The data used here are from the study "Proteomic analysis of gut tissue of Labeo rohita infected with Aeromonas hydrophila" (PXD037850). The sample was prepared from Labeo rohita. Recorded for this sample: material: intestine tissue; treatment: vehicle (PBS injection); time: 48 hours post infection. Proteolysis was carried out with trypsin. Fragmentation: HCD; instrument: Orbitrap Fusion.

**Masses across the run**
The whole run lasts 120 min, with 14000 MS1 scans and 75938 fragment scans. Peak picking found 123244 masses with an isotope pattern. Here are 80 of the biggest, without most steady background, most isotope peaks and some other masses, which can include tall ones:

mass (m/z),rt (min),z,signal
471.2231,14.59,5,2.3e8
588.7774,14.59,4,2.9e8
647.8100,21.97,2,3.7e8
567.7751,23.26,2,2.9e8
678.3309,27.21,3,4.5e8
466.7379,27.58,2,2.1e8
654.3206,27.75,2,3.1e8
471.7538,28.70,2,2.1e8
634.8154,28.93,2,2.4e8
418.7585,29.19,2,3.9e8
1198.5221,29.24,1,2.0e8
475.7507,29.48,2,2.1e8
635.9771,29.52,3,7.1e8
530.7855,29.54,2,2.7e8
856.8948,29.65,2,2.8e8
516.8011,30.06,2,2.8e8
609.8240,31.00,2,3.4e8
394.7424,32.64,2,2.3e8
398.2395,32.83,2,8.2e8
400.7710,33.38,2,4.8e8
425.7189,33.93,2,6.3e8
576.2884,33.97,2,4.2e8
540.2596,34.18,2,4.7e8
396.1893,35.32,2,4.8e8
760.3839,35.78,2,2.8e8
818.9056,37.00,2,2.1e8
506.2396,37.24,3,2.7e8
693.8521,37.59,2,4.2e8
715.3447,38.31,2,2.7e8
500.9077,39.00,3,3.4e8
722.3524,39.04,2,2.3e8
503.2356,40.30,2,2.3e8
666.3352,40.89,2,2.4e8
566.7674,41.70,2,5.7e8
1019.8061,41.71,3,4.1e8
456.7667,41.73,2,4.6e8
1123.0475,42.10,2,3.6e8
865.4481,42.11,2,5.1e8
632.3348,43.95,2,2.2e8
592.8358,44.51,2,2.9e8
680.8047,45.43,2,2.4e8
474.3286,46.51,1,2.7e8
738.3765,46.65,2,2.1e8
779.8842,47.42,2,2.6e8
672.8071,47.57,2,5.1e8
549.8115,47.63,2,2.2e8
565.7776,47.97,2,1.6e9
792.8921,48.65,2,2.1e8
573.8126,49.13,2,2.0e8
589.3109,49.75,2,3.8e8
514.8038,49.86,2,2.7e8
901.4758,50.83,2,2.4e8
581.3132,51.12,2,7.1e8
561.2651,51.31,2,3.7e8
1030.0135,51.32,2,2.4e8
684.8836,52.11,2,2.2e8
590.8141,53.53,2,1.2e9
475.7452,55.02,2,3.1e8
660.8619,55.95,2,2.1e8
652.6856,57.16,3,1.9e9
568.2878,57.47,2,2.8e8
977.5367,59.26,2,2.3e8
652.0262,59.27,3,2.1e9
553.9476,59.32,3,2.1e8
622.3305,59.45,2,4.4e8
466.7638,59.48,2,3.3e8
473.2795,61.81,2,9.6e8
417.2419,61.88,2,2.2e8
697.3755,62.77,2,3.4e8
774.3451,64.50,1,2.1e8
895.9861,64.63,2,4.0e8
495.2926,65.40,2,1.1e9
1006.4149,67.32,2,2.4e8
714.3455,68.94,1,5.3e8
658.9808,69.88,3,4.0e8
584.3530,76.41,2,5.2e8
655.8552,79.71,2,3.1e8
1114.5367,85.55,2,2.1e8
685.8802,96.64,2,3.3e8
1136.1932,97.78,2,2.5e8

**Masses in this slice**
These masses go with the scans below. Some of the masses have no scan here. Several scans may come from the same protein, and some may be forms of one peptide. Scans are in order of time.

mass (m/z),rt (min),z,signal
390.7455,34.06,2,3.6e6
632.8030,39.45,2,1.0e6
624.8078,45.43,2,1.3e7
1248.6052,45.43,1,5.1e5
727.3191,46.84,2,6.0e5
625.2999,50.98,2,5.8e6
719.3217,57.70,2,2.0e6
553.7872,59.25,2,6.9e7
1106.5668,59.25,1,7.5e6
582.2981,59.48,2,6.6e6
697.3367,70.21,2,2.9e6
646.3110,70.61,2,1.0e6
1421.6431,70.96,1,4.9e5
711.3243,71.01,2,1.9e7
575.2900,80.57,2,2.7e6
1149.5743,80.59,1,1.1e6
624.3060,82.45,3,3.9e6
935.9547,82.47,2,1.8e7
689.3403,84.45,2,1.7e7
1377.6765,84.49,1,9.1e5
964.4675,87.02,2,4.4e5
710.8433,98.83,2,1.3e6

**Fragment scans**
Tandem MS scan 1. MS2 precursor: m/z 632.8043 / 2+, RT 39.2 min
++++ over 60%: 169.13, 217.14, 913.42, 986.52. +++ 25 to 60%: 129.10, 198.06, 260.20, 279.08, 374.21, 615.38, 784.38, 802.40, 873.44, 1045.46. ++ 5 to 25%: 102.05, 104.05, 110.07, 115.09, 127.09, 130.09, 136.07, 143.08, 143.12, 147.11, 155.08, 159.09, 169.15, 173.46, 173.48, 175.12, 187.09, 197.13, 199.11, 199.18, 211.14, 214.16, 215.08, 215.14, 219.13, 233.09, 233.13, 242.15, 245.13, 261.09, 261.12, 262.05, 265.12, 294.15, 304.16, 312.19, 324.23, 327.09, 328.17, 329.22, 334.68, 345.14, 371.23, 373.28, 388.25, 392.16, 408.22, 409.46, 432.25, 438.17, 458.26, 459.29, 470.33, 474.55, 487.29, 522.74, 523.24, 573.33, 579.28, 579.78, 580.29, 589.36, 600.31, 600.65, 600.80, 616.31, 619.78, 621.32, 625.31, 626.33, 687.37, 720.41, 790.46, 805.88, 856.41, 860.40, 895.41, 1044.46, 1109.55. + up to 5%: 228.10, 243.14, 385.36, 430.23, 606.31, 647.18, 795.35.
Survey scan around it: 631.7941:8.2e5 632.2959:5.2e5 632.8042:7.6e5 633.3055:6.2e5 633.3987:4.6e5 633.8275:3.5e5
Leading candidate: MM[Oxidation]LADNGQQLK
Confidence: leaning
Next best: M[Oxidation]MLADNGQQLK [doubtful]
These differ only in where the modification sits.
Protein: Glutathione S-transferase (ROHU_018954, A0A498NEU1)
Fragment ions for the first candidate:
* 104.05 = imm M
* 129.10 = y1-H2O
* 130.09 = y1-NH3
* 147.11 = y1
* 215.08 = b2-CH4SO
* 260.20 = y2
* 279.08 = b2
* 328.17 = b3-CH4SO
* 388.25 = y3
* 392.16 = b3
* 573.33 = y5
* 600.80 = prec-CH4SO²⁺
* 687.37 = y6
* 784.38 = y7-H2O
* 802.40 = y7
* 856.41 = y8-NH3
* 873.44 = y8
* 986.52 = y9

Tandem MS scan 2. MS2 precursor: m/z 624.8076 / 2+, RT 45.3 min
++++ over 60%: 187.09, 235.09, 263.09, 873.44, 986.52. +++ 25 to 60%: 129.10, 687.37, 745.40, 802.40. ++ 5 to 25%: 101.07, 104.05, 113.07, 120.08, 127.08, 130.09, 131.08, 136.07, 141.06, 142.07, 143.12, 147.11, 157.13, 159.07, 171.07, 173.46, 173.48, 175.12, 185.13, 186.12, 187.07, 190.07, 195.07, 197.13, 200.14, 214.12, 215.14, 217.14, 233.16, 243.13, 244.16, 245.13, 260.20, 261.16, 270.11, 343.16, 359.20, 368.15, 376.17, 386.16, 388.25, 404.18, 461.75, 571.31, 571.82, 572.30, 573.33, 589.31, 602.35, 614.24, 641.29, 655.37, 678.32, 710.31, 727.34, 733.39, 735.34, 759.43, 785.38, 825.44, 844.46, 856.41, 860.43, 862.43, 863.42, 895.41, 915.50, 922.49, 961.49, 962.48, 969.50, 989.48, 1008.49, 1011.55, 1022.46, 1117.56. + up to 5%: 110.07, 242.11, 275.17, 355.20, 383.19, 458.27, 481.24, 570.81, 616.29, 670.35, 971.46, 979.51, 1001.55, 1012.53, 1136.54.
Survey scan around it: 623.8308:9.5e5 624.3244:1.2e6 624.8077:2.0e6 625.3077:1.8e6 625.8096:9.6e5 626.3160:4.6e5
Leading candidate: MMLADNGQQLK
Confidence: confident
Protein: Glutathione S-transferase (ROHU_018954, A0A498NEU1)
Fragment ions:
* 101.07 = imm Q
* 104.05 = imm M
* 129.10 = y1-H2O
* 130.09 = y1-NH3
* 147.11 = y1
* 157.13 = int LA-CO
* 159.07 = int AD-CO
* 185.13 = int LA
* 187.07 = int AD
* 217.14 = int ML-CO
* 235.09 = a2
* 245.13 = int ML
* 260.20 = y2
* 263.09 = b2
* 376.17 = b3
* 388.25 = y3
* 573.33 = y5
* 616.29 = prec-NH3²⁺
* 670.35 = y6-NH3
* 687.37 = y6
* 785.38 = y7-NH3
* 802.40 = y7
* 856.41 = y8-NH3
* 873.44 = y8
* 969.50 = y9-NH3
* 986.52 = y9
* 1117.56 = y10

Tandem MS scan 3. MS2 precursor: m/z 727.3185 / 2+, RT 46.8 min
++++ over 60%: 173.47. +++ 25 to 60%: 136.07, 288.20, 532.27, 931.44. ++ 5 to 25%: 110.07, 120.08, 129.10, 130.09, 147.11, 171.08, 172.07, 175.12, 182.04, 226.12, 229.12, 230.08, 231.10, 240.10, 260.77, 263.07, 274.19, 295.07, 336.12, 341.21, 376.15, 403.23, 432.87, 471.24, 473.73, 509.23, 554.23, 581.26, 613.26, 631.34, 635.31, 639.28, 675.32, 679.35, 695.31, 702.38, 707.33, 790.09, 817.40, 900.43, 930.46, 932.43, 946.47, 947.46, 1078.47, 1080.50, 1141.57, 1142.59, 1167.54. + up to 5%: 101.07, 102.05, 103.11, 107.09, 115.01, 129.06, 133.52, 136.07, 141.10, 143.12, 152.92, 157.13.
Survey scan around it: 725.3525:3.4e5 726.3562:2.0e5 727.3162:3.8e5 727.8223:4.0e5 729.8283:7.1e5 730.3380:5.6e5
Leading candidate: IDM[Oxidation]M[Oxidation]NDAVEDLR
Confidence: confident
Protein: Glutathione S-transferase (ROHU_018954, A0A498NEU1)
Fragment ions:
* 102.05 = imm E
* 175.12 = y1
* 229.12 = b2
* 288.20 = y2
* 376.15 = b3
* 403.23 = y3
* 532.27 = y4
* 581.26 = y10-CH4SO²⁺
* 613.26 = y10²⁺
* 631.34 = y5
* 695.31 = prec-CH4SO²⁺
* 702.38 = y6
* 817.40 = y7
* 931.44 = y8
* 1078.47 = y9

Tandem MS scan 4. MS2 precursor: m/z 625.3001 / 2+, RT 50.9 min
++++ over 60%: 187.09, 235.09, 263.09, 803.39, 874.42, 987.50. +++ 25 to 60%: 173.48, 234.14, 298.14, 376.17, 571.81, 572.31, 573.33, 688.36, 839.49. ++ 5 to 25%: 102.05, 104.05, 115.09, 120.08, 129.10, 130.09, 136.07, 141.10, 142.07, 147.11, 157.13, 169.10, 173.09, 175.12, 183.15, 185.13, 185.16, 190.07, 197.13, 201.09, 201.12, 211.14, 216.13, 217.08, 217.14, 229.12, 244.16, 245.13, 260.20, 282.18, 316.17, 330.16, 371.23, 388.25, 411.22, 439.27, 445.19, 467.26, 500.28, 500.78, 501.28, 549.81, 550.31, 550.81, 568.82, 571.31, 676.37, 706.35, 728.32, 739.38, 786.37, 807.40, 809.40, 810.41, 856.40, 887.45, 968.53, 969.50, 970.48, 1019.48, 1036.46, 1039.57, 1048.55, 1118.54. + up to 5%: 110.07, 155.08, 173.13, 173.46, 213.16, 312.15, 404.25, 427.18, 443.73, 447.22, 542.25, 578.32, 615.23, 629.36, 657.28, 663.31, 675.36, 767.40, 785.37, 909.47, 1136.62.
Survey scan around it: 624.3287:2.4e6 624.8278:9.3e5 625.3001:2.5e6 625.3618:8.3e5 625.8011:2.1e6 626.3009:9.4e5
Relative to scan 2, this peptide measures about 0.99 Da heavier. Shared peaks include that scan's b2, b3, y1, y2, y3 and y5. Moved by the same mass: scan 2's y6 to 688.36, y7 to 803.39, y8 to 874.42, y9 to 987.50, y10 to 1118.54.
Leading candidate: MMLADN[Deamidated]GQQLK
Confidence: confident
Protein: Glutathione S-transferase (ROHU_018954, A0A498NEU1)
Fragment ions:
* 104.05 = imm M
* 129.10 = y1-H2O
* 130.09 = y1-NH3
* 147.11 = y1
* 157.13 = int LA-CO
* 185.13 = int LA
* 217.14 = int ML-CO
* 235.09 = a2
* 245.13 = int ML
* 260.20 = y2
* 263.09 = b2
* 316.17 = int MLA
* 371.23 = y3-NH3
* 376.17 = b3
* 388.25 = y3
* 573.33 = y5
* 688.36 = y6
* 785.37 = y7-H2O
* 803.39 = y7
* 856.40 = y8-H2O
* 874.42 = y8
* 970.48 = y9-NH3
* 987.50 = y9
* 1118.54 = y10

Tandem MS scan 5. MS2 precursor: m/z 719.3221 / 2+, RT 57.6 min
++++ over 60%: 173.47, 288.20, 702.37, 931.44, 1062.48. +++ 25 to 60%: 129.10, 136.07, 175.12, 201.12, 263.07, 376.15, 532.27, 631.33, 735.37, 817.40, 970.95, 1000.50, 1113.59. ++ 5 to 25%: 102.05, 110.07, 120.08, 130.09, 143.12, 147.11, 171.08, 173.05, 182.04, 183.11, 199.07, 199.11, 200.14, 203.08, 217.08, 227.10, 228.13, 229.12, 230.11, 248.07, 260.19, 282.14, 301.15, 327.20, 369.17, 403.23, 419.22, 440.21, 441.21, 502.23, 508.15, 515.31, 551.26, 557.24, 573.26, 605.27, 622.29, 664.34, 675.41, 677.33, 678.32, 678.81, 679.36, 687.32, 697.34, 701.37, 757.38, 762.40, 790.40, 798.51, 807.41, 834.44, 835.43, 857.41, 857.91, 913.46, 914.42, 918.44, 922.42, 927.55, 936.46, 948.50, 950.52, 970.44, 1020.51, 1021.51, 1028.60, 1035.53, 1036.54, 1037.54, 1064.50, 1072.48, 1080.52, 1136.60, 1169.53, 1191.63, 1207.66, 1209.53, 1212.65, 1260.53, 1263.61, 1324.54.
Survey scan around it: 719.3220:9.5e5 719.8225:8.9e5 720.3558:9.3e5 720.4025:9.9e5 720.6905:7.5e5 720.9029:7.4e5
Relative to scan 3, this peptide measures about 15.99 Da lighter. Shared peaks include scan 3's y1, y2, y3, y4, y5, y6, y7 and y8. Shifted by that mass, divided by the ion's charge: scan 3's y9 to 1062.48, y10²⁺ to 605.27.
Leading candidate: IDM[Oxidation]MNDAVEDLR
Confidence: confident
Protein: Glutathione S-transferase (ROHU_018954, A0A498NEU1)
Fragment ions:
* 102.05 = imm E
* 175.12 = y1
* 201.12 = a2
* 229.12 = b2
* 288.20 = y2
* 376.15 = b3
* 403.23 = y3
* 508.15 = int DM[Oxidation]MN
* 532.27 = y4
* 557.24 = b5-CH4SO
* 573.26 = y10-CH4SO²⁺
* 605.27 = y10²⁺
* 631.33 = y5
* 687.32 = prec-CH4SO²⁺
* 702.37 = y6
* 817.40 = y7
* 914.42 = y8-NH3
* 931.44 = y8
* 1062.48 = y9
* 1209.53 = y10
* 1324.54 = y11

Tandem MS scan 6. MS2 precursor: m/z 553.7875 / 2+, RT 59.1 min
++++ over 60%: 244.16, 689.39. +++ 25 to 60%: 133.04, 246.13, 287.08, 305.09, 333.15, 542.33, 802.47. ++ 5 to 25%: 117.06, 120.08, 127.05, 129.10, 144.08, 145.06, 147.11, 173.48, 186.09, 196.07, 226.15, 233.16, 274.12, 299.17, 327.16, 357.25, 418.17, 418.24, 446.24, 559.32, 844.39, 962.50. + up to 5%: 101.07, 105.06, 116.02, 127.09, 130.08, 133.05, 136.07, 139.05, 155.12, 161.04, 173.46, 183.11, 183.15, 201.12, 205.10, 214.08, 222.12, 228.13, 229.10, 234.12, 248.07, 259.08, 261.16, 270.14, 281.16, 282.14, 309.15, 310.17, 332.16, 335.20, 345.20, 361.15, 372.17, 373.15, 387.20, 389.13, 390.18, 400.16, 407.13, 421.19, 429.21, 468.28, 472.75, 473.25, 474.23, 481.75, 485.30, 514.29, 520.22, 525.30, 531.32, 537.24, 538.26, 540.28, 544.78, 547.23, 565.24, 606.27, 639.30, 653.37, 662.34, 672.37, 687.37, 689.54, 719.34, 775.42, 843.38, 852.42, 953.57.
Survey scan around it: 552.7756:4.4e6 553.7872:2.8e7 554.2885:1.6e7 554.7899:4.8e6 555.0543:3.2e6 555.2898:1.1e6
Leading candidate: GSC[Carbamidomethyl]LFGQLPK
Confidence: confident
Protein: Glutathione S-transferase (ROHU_018954, A0A498NEU1)
Fragment ions:
* 101.07 = imm Q
* 117.06 = a2
* 120.08 = imm F
* 127.05 = b2-H2O
* 129.10 = y1-H2O
* 130.08 = y1-NH3
* 133.04 = imm C(cam)
* 145.06 = b2
* 147.11 = y1
* 186.09 = int GQ
* 205.10 = int FG
* 226.15 = y2-H2O
* 233.16 = int LF-CO
* 244.16 = y2
* 246.13 = int C[Carbamidomethyl]L-CO
* 248.07 = int SC[Carbamidomethyl]
* 261.16 = int LF
* 274.12 = int C[Carbamidomethyl]L
* 287.08 = b3-H2O
* 299.17 = int GQL
* 305.09 = b3
* 333.15 = int FGQ
* 345.20 = y6²⁺
* 357.25 = y3
* 361.15 = int SC[Carbamidomethyl]L
* 390.18 = a4
* 400.16 = b4-H2O
* 418.17 = b4
* 421.19 = int C[Carbamidomethyl]LF
* 446.24 = int LFGQ
* 468.28 = y4-NH3
* 481.75 = y8²⁺
* 485.30 = y4
* 525.30 = y5-NH3
* 537.24 = a5
* 542.33 = y5
* 544.78 = prec-H2O²⁺
* 547.23 = b5-H2O
* 565.24 = b5
* 672.37 = y6-NH3
* 689.39 = y6
* 802.47 = y7
* 962.50 = y8

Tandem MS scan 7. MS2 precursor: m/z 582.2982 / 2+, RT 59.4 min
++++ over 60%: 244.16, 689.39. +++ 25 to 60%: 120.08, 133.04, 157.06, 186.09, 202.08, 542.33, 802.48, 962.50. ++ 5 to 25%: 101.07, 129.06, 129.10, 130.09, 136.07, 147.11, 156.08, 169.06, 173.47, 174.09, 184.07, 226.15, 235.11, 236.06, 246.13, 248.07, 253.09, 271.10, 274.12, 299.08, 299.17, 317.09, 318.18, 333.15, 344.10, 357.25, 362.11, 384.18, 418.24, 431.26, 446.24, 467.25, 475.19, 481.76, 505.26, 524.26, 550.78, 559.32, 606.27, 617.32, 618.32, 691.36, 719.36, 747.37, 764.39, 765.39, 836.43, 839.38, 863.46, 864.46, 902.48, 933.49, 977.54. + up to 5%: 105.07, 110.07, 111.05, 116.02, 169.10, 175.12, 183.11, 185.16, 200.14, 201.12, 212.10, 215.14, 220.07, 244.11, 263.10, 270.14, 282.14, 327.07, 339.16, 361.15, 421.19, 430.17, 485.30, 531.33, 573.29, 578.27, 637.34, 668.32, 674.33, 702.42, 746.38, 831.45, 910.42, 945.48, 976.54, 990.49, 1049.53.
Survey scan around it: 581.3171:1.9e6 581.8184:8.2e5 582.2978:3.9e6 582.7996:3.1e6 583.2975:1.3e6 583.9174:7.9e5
Relative to scan 6, this peptide measures about 57.02 Da heavier. The peaks in common include that scan's y2, y3, y4, y5, y6, y7, y8 and y8²⁺. Shifted by that mass: scan 6's b2 to 202.08, b3 to 362.11, b4 to 475.19.
Leading candidate: [Carbamidomethyl]-GSC[Carbamidomethyl]LFGQLPK
Confidence: leaning
Protein: Glutathione S-transferase (ROHU_018954, A0A498NEU1), if the peptide is right
Fragment ions:
* 101.07 = imm Q
* 120.08 = imm F
* 129.10 = y1-H2O
* 130.09 = y1-NH3
* 133.04 = imm C(cam)
* 147.11 = y1
* 174.09 = a2
* 184.07 = b2-H2O
* 186.09 = int GQ
* 202.08 = b2
* 220.07 = int SC[Carbamidomethyl]-CO
* 226.15 = y2-H2O
* 244.16 = y2
* 246.13 = int C[Carbamidomethyl]L-CO
* 248.07 = int SC[Carbamidomethyl]
* 274.12 = int C[Carbamidomethyl]L
* 299.17 = int GQL
* 333.15 = int FGQ
* 344.10 = b3-H2O
* 357.25 = y3
* 361.15 = int SC[Carbamidomethyl]L
* 362.11 = b3
* 421.19 = int C[Carbamidomethyl]LF
* 446.24 = int LFGQ
* 475.19 = b4
* 481.76 = y8²⁺
* 485.30 = y4
* 542.33 = y5
* 573.29 = prec-H2O²⁺
* 689.39 = y6
* 802.48 = y7
* 945.48 = y8-NH3
* 962.50 = y8
* 1049.53 = y9

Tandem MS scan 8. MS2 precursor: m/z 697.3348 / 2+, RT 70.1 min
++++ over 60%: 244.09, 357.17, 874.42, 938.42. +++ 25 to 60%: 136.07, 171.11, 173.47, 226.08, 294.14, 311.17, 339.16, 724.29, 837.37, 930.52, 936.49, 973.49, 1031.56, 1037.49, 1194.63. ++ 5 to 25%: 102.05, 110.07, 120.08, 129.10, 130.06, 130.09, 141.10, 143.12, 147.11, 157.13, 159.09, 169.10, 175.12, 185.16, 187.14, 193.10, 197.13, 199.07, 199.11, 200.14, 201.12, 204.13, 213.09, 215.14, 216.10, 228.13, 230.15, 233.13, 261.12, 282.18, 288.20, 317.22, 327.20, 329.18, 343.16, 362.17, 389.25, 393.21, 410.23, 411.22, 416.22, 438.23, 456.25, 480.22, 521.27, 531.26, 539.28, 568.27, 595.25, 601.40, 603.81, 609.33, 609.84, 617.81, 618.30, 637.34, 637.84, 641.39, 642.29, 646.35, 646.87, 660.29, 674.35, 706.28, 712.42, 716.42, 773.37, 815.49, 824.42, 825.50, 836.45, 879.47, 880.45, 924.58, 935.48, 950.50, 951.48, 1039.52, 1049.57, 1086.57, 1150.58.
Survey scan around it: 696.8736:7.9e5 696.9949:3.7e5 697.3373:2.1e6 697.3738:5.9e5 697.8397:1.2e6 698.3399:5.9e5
Leading candidate: ENLVTIEDWM[Oxidation]K
Confidence: confident
Protein: Glutathione S-transferase (ROHU_018954, A0A498NEU1)
Fragment ions:
* 102.05 = a1
* 129.10 = y1-H2O
* 130.09 = y1-NH3
* 147.11 = y1
* 159.09 = imm W
* 216.10 = a2
* 226.08 = b2-H2O
* 230.15 = y2-CH4SO
* 244.09 = b2
* 294.14 = y2
* 327.20 = int NLV
* 329.18 = a3
* 339.16 = b3-H2O
* 357.17 = b3
* 416.22 = y3-CH4SO
* 438.23 = b4-H2O
* 456.25 = b4
* 480.22 = y3
* 531.26 = y4-CH4SO
* 539.28 = b5-H2O
* 595.25 = y4
* 660.29 = y5-CH4SO
* 706.28 = y5-H2O
* 724.29 = y5
* 773.37 = y6-CH4SO
* 837.37 = y6
* 874.42 = y7-CH4SO
* 938.42 = y7
* 973.49 = y8-CH4SO
* 1037.49 = y8
* 1086.57 = y9-CH4SO
* 1150.58 = y9

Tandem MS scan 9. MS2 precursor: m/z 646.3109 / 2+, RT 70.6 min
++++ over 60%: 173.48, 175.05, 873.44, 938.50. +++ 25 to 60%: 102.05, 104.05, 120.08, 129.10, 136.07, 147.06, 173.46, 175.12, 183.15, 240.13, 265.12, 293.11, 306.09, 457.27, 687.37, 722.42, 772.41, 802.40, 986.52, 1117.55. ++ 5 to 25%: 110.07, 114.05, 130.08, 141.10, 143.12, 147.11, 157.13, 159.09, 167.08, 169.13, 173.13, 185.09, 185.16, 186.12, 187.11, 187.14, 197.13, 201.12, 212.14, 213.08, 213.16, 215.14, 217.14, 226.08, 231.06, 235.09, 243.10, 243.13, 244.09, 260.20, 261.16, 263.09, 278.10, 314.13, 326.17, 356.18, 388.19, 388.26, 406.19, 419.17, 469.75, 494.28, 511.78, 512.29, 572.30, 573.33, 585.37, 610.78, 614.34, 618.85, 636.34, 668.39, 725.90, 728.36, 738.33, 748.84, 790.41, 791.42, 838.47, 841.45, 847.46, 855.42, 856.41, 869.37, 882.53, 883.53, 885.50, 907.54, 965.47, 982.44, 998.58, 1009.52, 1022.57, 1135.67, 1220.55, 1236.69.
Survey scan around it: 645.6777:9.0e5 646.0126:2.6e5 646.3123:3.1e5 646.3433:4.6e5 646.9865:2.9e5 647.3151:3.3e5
Relative to scan 2, this peptide measures about 43.01 Da heavier. The peaks in common include scan 2's y2, y3, y5, y6, y7, y8, y9 and y10. Shifted by that mass: that scan's b2 to 306.09, b3 to 419.17.
Leading candidate: [Carbamyl]-MMLADNGQQLK
Confidence: fairly confident
Protein: Glutathione S-transferase (ROHU_018954, A0A498NEU1)
Fragment ions:
* 104.05 = imm M
* 129.10 = y1-H2O
* 130.08 = y1-NH3
* 147.06 = a1
* 147.11 = y1
* 175.05 = b1
* 260.20 = y2
* 278.10 = a2
* 306.09 = b2
* 388.26 = y3
* 419.17 = b3
* 573.33 = y5
* 687.37 = y6
* 802.40 = y7
* 855.42 = y8-H2O
* 856.41 = y8-NH3
* 873.44 = y8
* 986.52 = y9
* 1117.55 = y10

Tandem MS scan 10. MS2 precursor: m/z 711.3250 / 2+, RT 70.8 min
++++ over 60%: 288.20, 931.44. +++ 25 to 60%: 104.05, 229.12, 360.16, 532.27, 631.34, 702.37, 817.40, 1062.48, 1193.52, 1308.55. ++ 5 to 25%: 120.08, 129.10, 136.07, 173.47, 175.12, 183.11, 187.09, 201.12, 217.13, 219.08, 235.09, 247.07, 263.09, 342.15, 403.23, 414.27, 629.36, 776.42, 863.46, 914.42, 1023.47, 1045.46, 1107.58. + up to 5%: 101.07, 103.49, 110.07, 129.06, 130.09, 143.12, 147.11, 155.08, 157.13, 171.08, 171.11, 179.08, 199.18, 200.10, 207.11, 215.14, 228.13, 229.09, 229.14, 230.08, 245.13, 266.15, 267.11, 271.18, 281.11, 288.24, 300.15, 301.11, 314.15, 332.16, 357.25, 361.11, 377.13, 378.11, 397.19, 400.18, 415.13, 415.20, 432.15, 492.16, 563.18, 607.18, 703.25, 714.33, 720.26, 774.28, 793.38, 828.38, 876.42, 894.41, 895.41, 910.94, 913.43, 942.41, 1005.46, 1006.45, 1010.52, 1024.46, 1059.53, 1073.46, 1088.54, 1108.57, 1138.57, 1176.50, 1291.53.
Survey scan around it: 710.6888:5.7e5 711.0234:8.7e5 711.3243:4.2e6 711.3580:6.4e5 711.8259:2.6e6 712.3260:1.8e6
Compared with scan 5, the neutral mass is about 15.99 Da lighter. The peaks in common include scan 5's y2, y3, y4, y5, y6, y7, y8 and y9. Moved by the same mass: scan 5's b3 to 360.16, y10 to 1193.52, y11 to 1308.55.
Leading candidate: IDMMNDAVEDLR
Confidence: confident
Protein: Glutathione S-transferase (ROHU_018954, A0A498NEU1)
Fragment ions:
* 104.05 = imm M
* 143.12 = int AV-CO
* 171.11 = int AV
* 175.12 = y1
* 201.12 = a2
* 219.08 = int DM-CO
* 229.12 = b2
* 230.08 = int ND
* 235.09 = int MM-CO
* 247.07 = int DM
* 263.09 = int MM
* 271.18 = y2-NH3
* 288.20 = y2
* 300.15 = int AVE
* 301.11 = int NDA
* 332.16 = a3
* 342.15 = b3-H2O
* 360.16 = b3
* 361.11 = int MND
* 377.13 = int MMN
* 378.11 = int DMM
* 400.18 = int NDAV
* 403.23 = y3
* 432.15 = int MNDA
* 492.16 = int DMMN
* 532.27 = y4
* 631.34 = y5
* 702.37 = y6
* 817.40 = y7
* 913.43 = y8-H2O
* 914.42 = y8-NH3
* 931.44 = y8
* 1045.46 = y9-NH3
* 1062.48 = y9
* 1176.50 = y10-NH3
* 1193.52 = y10
* 1291.53 = y11-NH3
* 1308.55 = y11
Likely interfering peptide: GAALDVHETEPFSFSQGPLK/3 at m/z 710.69, with b2 129.06, y1 147.11, b3 200.10, y3 357.25, y4 414.27, y6 629.36, y7 776.42, b8 793.38, y8 863.46, y9 1010.52, b10 1023.47

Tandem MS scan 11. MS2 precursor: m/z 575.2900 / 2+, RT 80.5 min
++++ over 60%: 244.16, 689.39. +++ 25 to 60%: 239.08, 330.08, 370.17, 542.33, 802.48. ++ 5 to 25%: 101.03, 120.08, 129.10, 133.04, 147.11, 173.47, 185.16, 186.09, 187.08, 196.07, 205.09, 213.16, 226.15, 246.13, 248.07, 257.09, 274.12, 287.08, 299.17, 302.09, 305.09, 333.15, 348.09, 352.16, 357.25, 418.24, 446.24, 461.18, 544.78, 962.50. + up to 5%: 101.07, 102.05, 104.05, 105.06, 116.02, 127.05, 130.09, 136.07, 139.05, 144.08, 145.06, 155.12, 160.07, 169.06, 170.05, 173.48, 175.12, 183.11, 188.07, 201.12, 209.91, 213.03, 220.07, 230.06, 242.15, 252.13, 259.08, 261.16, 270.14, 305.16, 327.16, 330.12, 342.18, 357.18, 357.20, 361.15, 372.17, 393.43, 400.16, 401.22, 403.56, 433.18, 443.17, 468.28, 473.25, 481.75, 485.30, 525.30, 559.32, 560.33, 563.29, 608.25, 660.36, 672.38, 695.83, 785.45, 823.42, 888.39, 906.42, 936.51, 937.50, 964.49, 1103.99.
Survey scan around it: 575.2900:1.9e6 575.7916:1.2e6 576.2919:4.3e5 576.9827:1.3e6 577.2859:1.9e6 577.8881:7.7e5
Relative to scan 6, this peptide measures about 43.00 Da heavier. Recurring here: that scan's y2, y3, y4, y5, y6, y7, y8 and y8²⁺. Shifted by that mass: that scan's b2 to 188.07, b3 to 348.09, b4 to 461.18, b5 to 608.25.
Leading candidate: [Carbamyl]-GSC[Carbamidomethyl]LFGQLPK
Confidence: fairly confident
Protein: Glutathione S-transferase (ROHU_018954, A0A498NEU1)
Fragment ions:
* 101.03 = b1
* 101.07 = imm Q
* 120.08 = imm F
* 129.10 = y1-H2O
* 130.09 = y1-NH3
* 133.04 = imm C(cam)
* 147.11 = y1
* 160.07 = a2
* 170.05 = b2-H2O
* 186.09 = int GQ
* 188.07 = b2
* 220.07 = int SC[Carbamidomethyl]-CO
* 226.15 = y2-H2O
* 230.06 = int SC[Carbamidomethyl]-H2O
* 242.15 = int QL
* 244.16 = y2
* 246.13 = int C[Carbamidomethyl]L-CO
* 248.07 = int SC[Carbamidomethyl]
* 261.16 = int LF
* 274.12 = int C[Carbamidomethyl]L
* 299.17 = int GQL
* 330.08 = b3-H2O
* 333.15 = int FGQ
* 348.09 = b3
* 357.25 = y3
* 361.15 = int SC[Carbamidomethyl]L
* 433.18 = a4
* 443.17 = b4-H2O
* 446.24 = int LFGQ
* 461.18 = b4
* 473.25 = y8-NH3²⁺
* 481.75 = y8²⁺
* 485.30 = y4
* 525.30 = y5-NH3
* 542.33 = y5
* 608.25 = b5
* 689.39 = y6
* 785.45 = y7-NH3
* 802.48 = y7
* 888.39 = b8-H2O
* 906.42 = b8
* 962.50 = y8

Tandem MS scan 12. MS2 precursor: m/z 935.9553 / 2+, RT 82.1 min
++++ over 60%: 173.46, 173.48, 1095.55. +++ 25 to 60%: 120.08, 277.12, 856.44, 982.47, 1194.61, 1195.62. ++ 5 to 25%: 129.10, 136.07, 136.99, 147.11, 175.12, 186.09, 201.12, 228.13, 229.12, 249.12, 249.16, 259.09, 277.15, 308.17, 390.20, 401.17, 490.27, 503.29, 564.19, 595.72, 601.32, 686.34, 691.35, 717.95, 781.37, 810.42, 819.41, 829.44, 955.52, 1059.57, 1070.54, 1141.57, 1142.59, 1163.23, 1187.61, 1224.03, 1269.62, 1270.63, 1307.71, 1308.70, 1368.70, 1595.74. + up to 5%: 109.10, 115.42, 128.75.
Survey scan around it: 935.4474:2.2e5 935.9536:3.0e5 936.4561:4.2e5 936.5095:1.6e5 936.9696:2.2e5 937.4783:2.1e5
Leading candidate: FEDGDLVLYQSNAMLR
Confidence: confident
Protein: Glutathione S-transferase (ROHU_018954, A0A498NEU1)
Fragment ions:
* 120.08 = imm F
* 136.07 = imm Y
* 175.12 = y1
* 249.12 = a2
* 277.12 = b2
* 490.27 = y4
* 564.19 = b5
* 691.35 = y6
* 819.41 = y7
* 982.47 = y8
* 1095.55 = y9
* 1194.61 = y10
* 1195.62 = y10 iso1
* 1307.71 = y11

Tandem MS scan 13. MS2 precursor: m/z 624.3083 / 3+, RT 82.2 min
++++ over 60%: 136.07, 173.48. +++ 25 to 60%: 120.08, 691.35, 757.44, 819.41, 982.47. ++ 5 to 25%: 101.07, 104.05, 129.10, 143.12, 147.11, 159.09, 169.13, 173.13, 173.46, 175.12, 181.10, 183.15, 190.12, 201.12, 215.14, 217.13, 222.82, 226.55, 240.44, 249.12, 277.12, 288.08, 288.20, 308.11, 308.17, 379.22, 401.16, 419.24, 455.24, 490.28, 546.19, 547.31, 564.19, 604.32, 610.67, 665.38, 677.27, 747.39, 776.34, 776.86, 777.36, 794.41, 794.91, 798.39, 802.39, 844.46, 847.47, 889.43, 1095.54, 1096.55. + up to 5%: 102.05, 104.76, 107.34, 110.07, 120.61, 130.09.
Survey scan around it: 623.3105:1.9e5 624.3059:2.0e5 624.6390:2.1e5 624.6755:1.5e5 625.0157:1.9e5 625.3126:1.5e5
The same neutral mass as scan 12, in a different charge state and at about the same time. Recurring here: scan 12's b2, b5, y1, y4, y6, y7, y8 and y9.
Leading candidate: FEDGDLVLYQSNAMLR
Confidence: confident
Protein: Glutathione S-transferase (ROHU_018954, A0A498NEU1)
Fragment ions:
* 101.07 = imm Q
* 102.05 = imm E
* 104.05 = imm M
* 120.08 = imm F
* 136.07 = imm Y
* 175.12 = y1
* 249.12 = a2
* 277.12 = b2
* 288.08 = int DGD
* 288.20 = y2
* 401.16 = int DGDL
* 419.24 = y3
* 490.28 = y4
* 546.19 = b5-H2O
* 564.19 = b5
* 604.32 = y5
* 677.27 = b6
* 691.35 = y6
* 776.34 = b7
* 802.39 = y7-NH3
* 819.41 = y7
* 889.43 = b8
* 982.47 = y8
* 1095.54 = y9

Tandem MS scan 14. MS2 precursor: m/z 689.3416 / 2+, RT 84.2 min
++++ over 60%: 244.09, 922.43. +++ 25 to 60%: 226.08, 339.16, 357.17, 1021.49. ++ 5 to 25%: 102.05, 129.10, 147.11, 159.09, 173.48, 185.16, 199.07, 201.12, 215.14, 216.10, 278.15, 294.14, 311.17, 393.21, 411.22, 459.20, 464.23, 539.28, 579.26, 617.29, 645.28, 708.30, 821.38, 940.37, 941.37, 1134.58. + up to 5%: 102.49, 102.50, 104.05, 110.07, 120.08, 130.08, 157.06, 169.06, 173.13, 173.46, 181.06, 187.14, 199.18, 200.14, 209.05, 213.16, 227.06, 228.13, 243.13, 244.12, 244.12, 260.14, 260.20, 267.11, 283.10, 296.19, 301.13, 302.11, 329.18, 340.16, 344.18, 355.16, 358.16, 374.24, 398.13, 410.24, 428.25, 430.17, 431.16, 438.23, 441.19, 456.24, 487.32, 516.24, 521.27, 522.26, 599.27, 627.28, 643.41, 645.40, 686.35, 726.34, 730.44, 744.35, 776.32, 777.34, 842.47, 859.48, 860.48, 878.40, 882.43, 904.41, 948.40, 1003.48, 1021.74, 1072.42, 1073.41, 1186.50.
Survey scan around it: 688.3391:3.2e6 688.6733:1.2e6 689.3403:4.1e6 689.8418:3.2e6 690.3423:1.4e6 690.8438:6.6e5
Against scan 8, this peptide measures about 15.99 Da lighter. Recurring here: that scan's b2, b3, b4 and y1. Moved by the same mass: that scan's y2 to 278.15, y3 to 464.23, y4 to 579.26, y5 to 708.30, y6 to 821.38.
Leading candidate: ENLVTIEDWMK
Confidence: confident
Protein: Glutathione S-transferase (ROHU_018954, A0A498NEU1)
Fragment ions:
* 102.05 = a1
* 104.05 = imm M
* 129.10 = y1-H2O
* 130.08 = y1-NH3
* 147.11 = y1
* 159.09 = imm W
* 173.13 = int VT-CO
* 185.16 = int LV-CO
* 187.14 = int TI-CO
* 200.14 = int NL-CO
* 201.12 = int VT
* 213.16 = int LV
* 215.14 = int TI
* 216.10 = a2
* 226.08 = b2-H2O
* 227.06 = b2-NH3
* 228.13 = int NL
* 243.13 = int IE
* 244.09 = b2
* 260.14 = y2-H2O
* 278.15 = y2
* 302.11 = int DW
* 329.18 = a3
* 339.16 = b3-H2O
* 344.18 = int TIE
* 357.17 = b3
* 428.25 = a4
* 438.23 = b4-H2O
* 456.24 = b4
* 459.20 = int TIED
* 464.23 = y3
* 539.28 = b5-H2O
* 579.26 = y4
* 708.30 = y5
* 821.38 = y6
* 904.41 = y7-H2O
* 922.43 = y7
* 1003.48 = y8-H2O
* 1021.49 = y8
* 1134.58 = y9

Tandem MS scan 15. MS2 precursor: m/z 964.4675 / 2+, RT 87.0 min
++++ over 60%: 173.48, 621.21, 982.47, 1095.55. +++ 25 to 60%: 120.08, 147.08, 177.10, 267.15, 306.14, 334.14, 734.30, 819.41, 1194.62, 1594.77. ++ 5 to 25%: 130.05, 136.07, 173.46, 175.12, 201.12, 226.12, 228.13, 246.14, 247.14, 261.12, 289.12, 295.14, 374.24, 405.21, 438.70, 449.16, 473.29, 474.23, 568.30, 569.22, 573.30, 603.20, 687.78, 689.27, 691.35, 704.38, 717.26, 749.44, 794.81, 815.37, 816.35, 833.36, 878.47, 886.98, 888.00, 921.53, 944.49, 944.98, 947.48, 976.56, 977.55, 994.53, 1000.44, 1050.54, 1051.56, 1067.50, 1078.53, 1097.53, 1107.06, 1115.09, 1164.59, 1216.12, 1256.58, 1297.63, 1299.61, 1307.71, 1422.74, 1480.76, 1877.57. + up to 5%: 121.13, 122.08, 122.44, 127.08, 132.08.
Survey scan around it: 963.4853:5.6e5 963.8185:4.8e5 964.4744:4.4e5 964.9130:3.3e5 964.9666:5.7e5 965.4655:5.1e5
Against scan 13, the neutral mass is about 57.02 Da heavier. Recurring here: scan 13's y1, y6, y7, y8 and y9. Shifted by that mass: that scan's b2 to 334.14, b5 to 621.21, b6 to 734.30, b7 to 833.36.
Leading candidate: [Carbamidomethyl]-FEDGDLVLYQSNAMLR
Confidence: tentative
Next best: FE[Carbamidomethyl]DGDLVLYQSNAMLR [doubtful]
These differ only in where the modification sits.
Protein: Glutathione S-transferase (ROHU_018954, A0A498NEU1), if the peptide is right
Fragment ions for the first candidate:
* 120.08 = imm F
* 136.07 = imm Y
* 175.12 = y1
* 177.10 = a1
* 306.14 = a2
* 334.14 = b2
* 405.21 = int LYQ
* 449.16 = b3
* 603.20 = b5-H2O
* 621.21 = b5
* 691.35 = y6
* 734.30 = b6
* 819.41 = y7
* 833.36 = b7
* 982.47 = y8
* 1078.53 = y9-NH3
* 1095.55 = y9
* 1194.62 = y10
* 1307.71 = y11
* 1422.74 = y12
* 1594.77 = y14

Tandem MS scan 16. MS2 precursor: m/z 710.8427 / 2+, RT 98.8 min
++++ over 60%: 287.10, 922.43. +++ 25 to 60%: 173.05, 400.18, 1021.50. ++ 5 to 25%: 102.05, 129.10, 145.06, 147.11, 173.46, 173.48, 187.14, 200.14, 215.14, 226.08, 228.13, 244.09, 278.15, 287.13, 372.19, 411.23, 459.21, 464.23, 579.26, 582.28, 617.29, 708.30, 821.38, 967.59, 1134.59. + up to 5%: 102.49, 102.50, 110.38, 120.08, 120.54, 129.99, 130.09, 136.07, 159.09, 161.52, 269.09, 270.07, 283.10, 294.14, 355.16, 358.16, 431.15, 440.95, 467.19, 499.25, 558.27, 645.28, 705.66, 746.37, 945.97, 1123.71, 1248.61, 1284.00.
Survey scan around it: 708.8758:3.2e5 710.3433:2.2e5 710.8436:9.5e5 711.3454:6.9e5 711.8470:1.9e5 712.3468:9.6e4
Against scan 14, the neutral mass is about 43.00 Da heavier. Recurring here: that scan's y1, y2, y3, y4, y5, y6, y7 and y8. Shifted by that mass: that scan's b2 to 287.10, b3 to 400.18, b4 to 499.25.
Leading candidate: [Carbamyl]-ENLVTIEDWMK
Confidence: fairly confident
Protein: Glutathione S-transferase (ROHU_018954, A0A498NEU1)
Fragment ions:
* 102.05 = imm E
* 129.10 = y1-H2O
* 130.09 = y1-NH3
* 145.06 = a1
* 147.11 = y1
* 159.09 = imm W
* 173.05 = b1
* 187.14 = int TI-CO
* 200.14 = int NL-CO
* 215.14 = int TI
* 228.13 = int NL
* 269.09 = b2-H2O
* 270.07 = b2-NH3
* 278.15 = y2
* 287.10 = b2
* 358.16 = int IED
* 372.19 = a3
* 400.18 = b3
* 431.15 = int EDW
* 459.21 = int TIED
* 464.23 = y3
* 499.25 = b4
* 579.26 = y4
* 582.28 = b5-H2O
* 708.30 = y5
* 821.38 = y6
* 922.43 = y7
* 1021.50 = y8
* 1248.61 = y10

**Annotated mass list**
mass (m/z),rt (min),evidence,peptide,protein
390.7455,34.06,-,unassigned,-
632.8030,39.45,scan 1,MM[Oxidation]LADNGQQLK (site uncertain),Glutathione S-transferase (A0A498NEU1)
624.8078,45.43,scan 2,MMLADNGQQLK,Glutathione S-transferase (A0A498NEU1)
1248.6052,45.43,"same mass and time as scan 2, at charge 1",MMLADNGQQLK,Glutathione S-transferase (A0A498NEU1)
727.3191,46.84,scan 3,IDM[Oxidation]M[Oxidation]NDAVEDLR,Glutathione S-transferase (A0A498NEU1)
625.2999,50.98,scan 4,MMLADN[Deamidated]GQQLK,Glutathione S-transferase (A0A498NEU1)
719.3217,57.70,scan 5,IDM[Oxidation]MNDAVEDLR,Glutathione S-transferase (A0A498NEU1)
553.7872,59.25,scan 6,GSC[Carbamidomethyl]LFGQLPK,Glutathione S-transferase (A0A498NEU1)
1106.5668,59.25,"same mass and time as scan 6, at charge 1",GSC[Carbamidomethyl]LFGQLPK,Glutathione S-transferase (A0A498NEU1)
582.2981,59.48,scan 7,[Carbamidomethyl]-GSC[Carbamidomethyl]LFGQLPK (uncertain),"Glutathione S-transferase (A0A498NEU1), if the peptide is right"
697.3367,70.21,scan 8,ENLVTIEDWM[Oxidation]K,Glutathione S-transferase (A0A498NEU1)
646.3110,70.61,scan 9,[Carbamyl]-MMLADNGQQLK,Glutathione S-transferase (A0A498NEU1)
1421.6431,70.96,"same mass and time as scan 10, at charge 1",IDMMNDAVEDLR,Glutathione S-transferase (A0A498NEU1)
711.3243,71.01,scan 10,IDMMNDAVEDLR,Glutathione S-transferase (A0A498NEU1)
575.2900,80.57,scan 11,[Carbamyl]-GSC[Carbamidomethyl]LFGQLPK,Glutathione S-transferase (A0A498NEU1)
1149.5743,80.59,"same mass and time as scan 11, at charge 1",[Carbamyl]-GSC[Carbamidomethyl]LFGQLPK,Glutathione S-transferase (A0A498NEU1)
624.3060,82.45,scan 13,FEDGDLVLYQSNAMLR,Glutathione S-transferase (A0A498NEU1)
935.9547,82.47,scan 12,FEDGDLVLYQSNAMLR,Glutathione S-transferase (A0A498NEU1)
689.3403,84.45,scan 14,ENLVTIEDWMK,Glutathione S-transferase (A0A498NEU1)
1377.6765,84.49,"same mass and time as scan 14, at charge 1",ENLVTIEDWMK,Glutathione S-transferase (A0A498NEU1)
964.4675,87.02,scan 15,[Carbamidomethyl]-FEDGDLVLYQSNAMLR (uncertain),"Glutathione S-transferase (A0A498NEU1), if the peptide is right"
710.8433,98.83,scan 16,[Carbamyl]-ENLVTIEDWMK,Glutathione S-transferase (A0A498NEU1)

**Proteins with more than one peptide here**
- Scans 1, 2, 3, 4, 5, 6, 8, 9, 10, 11, 12, 13, 14 and 16: 5 peptides of Glutathione S-transferase (ROHU_018954, A0A498NEU1). These scans cover residues 28-49, 54-79 and 98-109 of its 216 residues. Scans 7 and 15 may belong here too.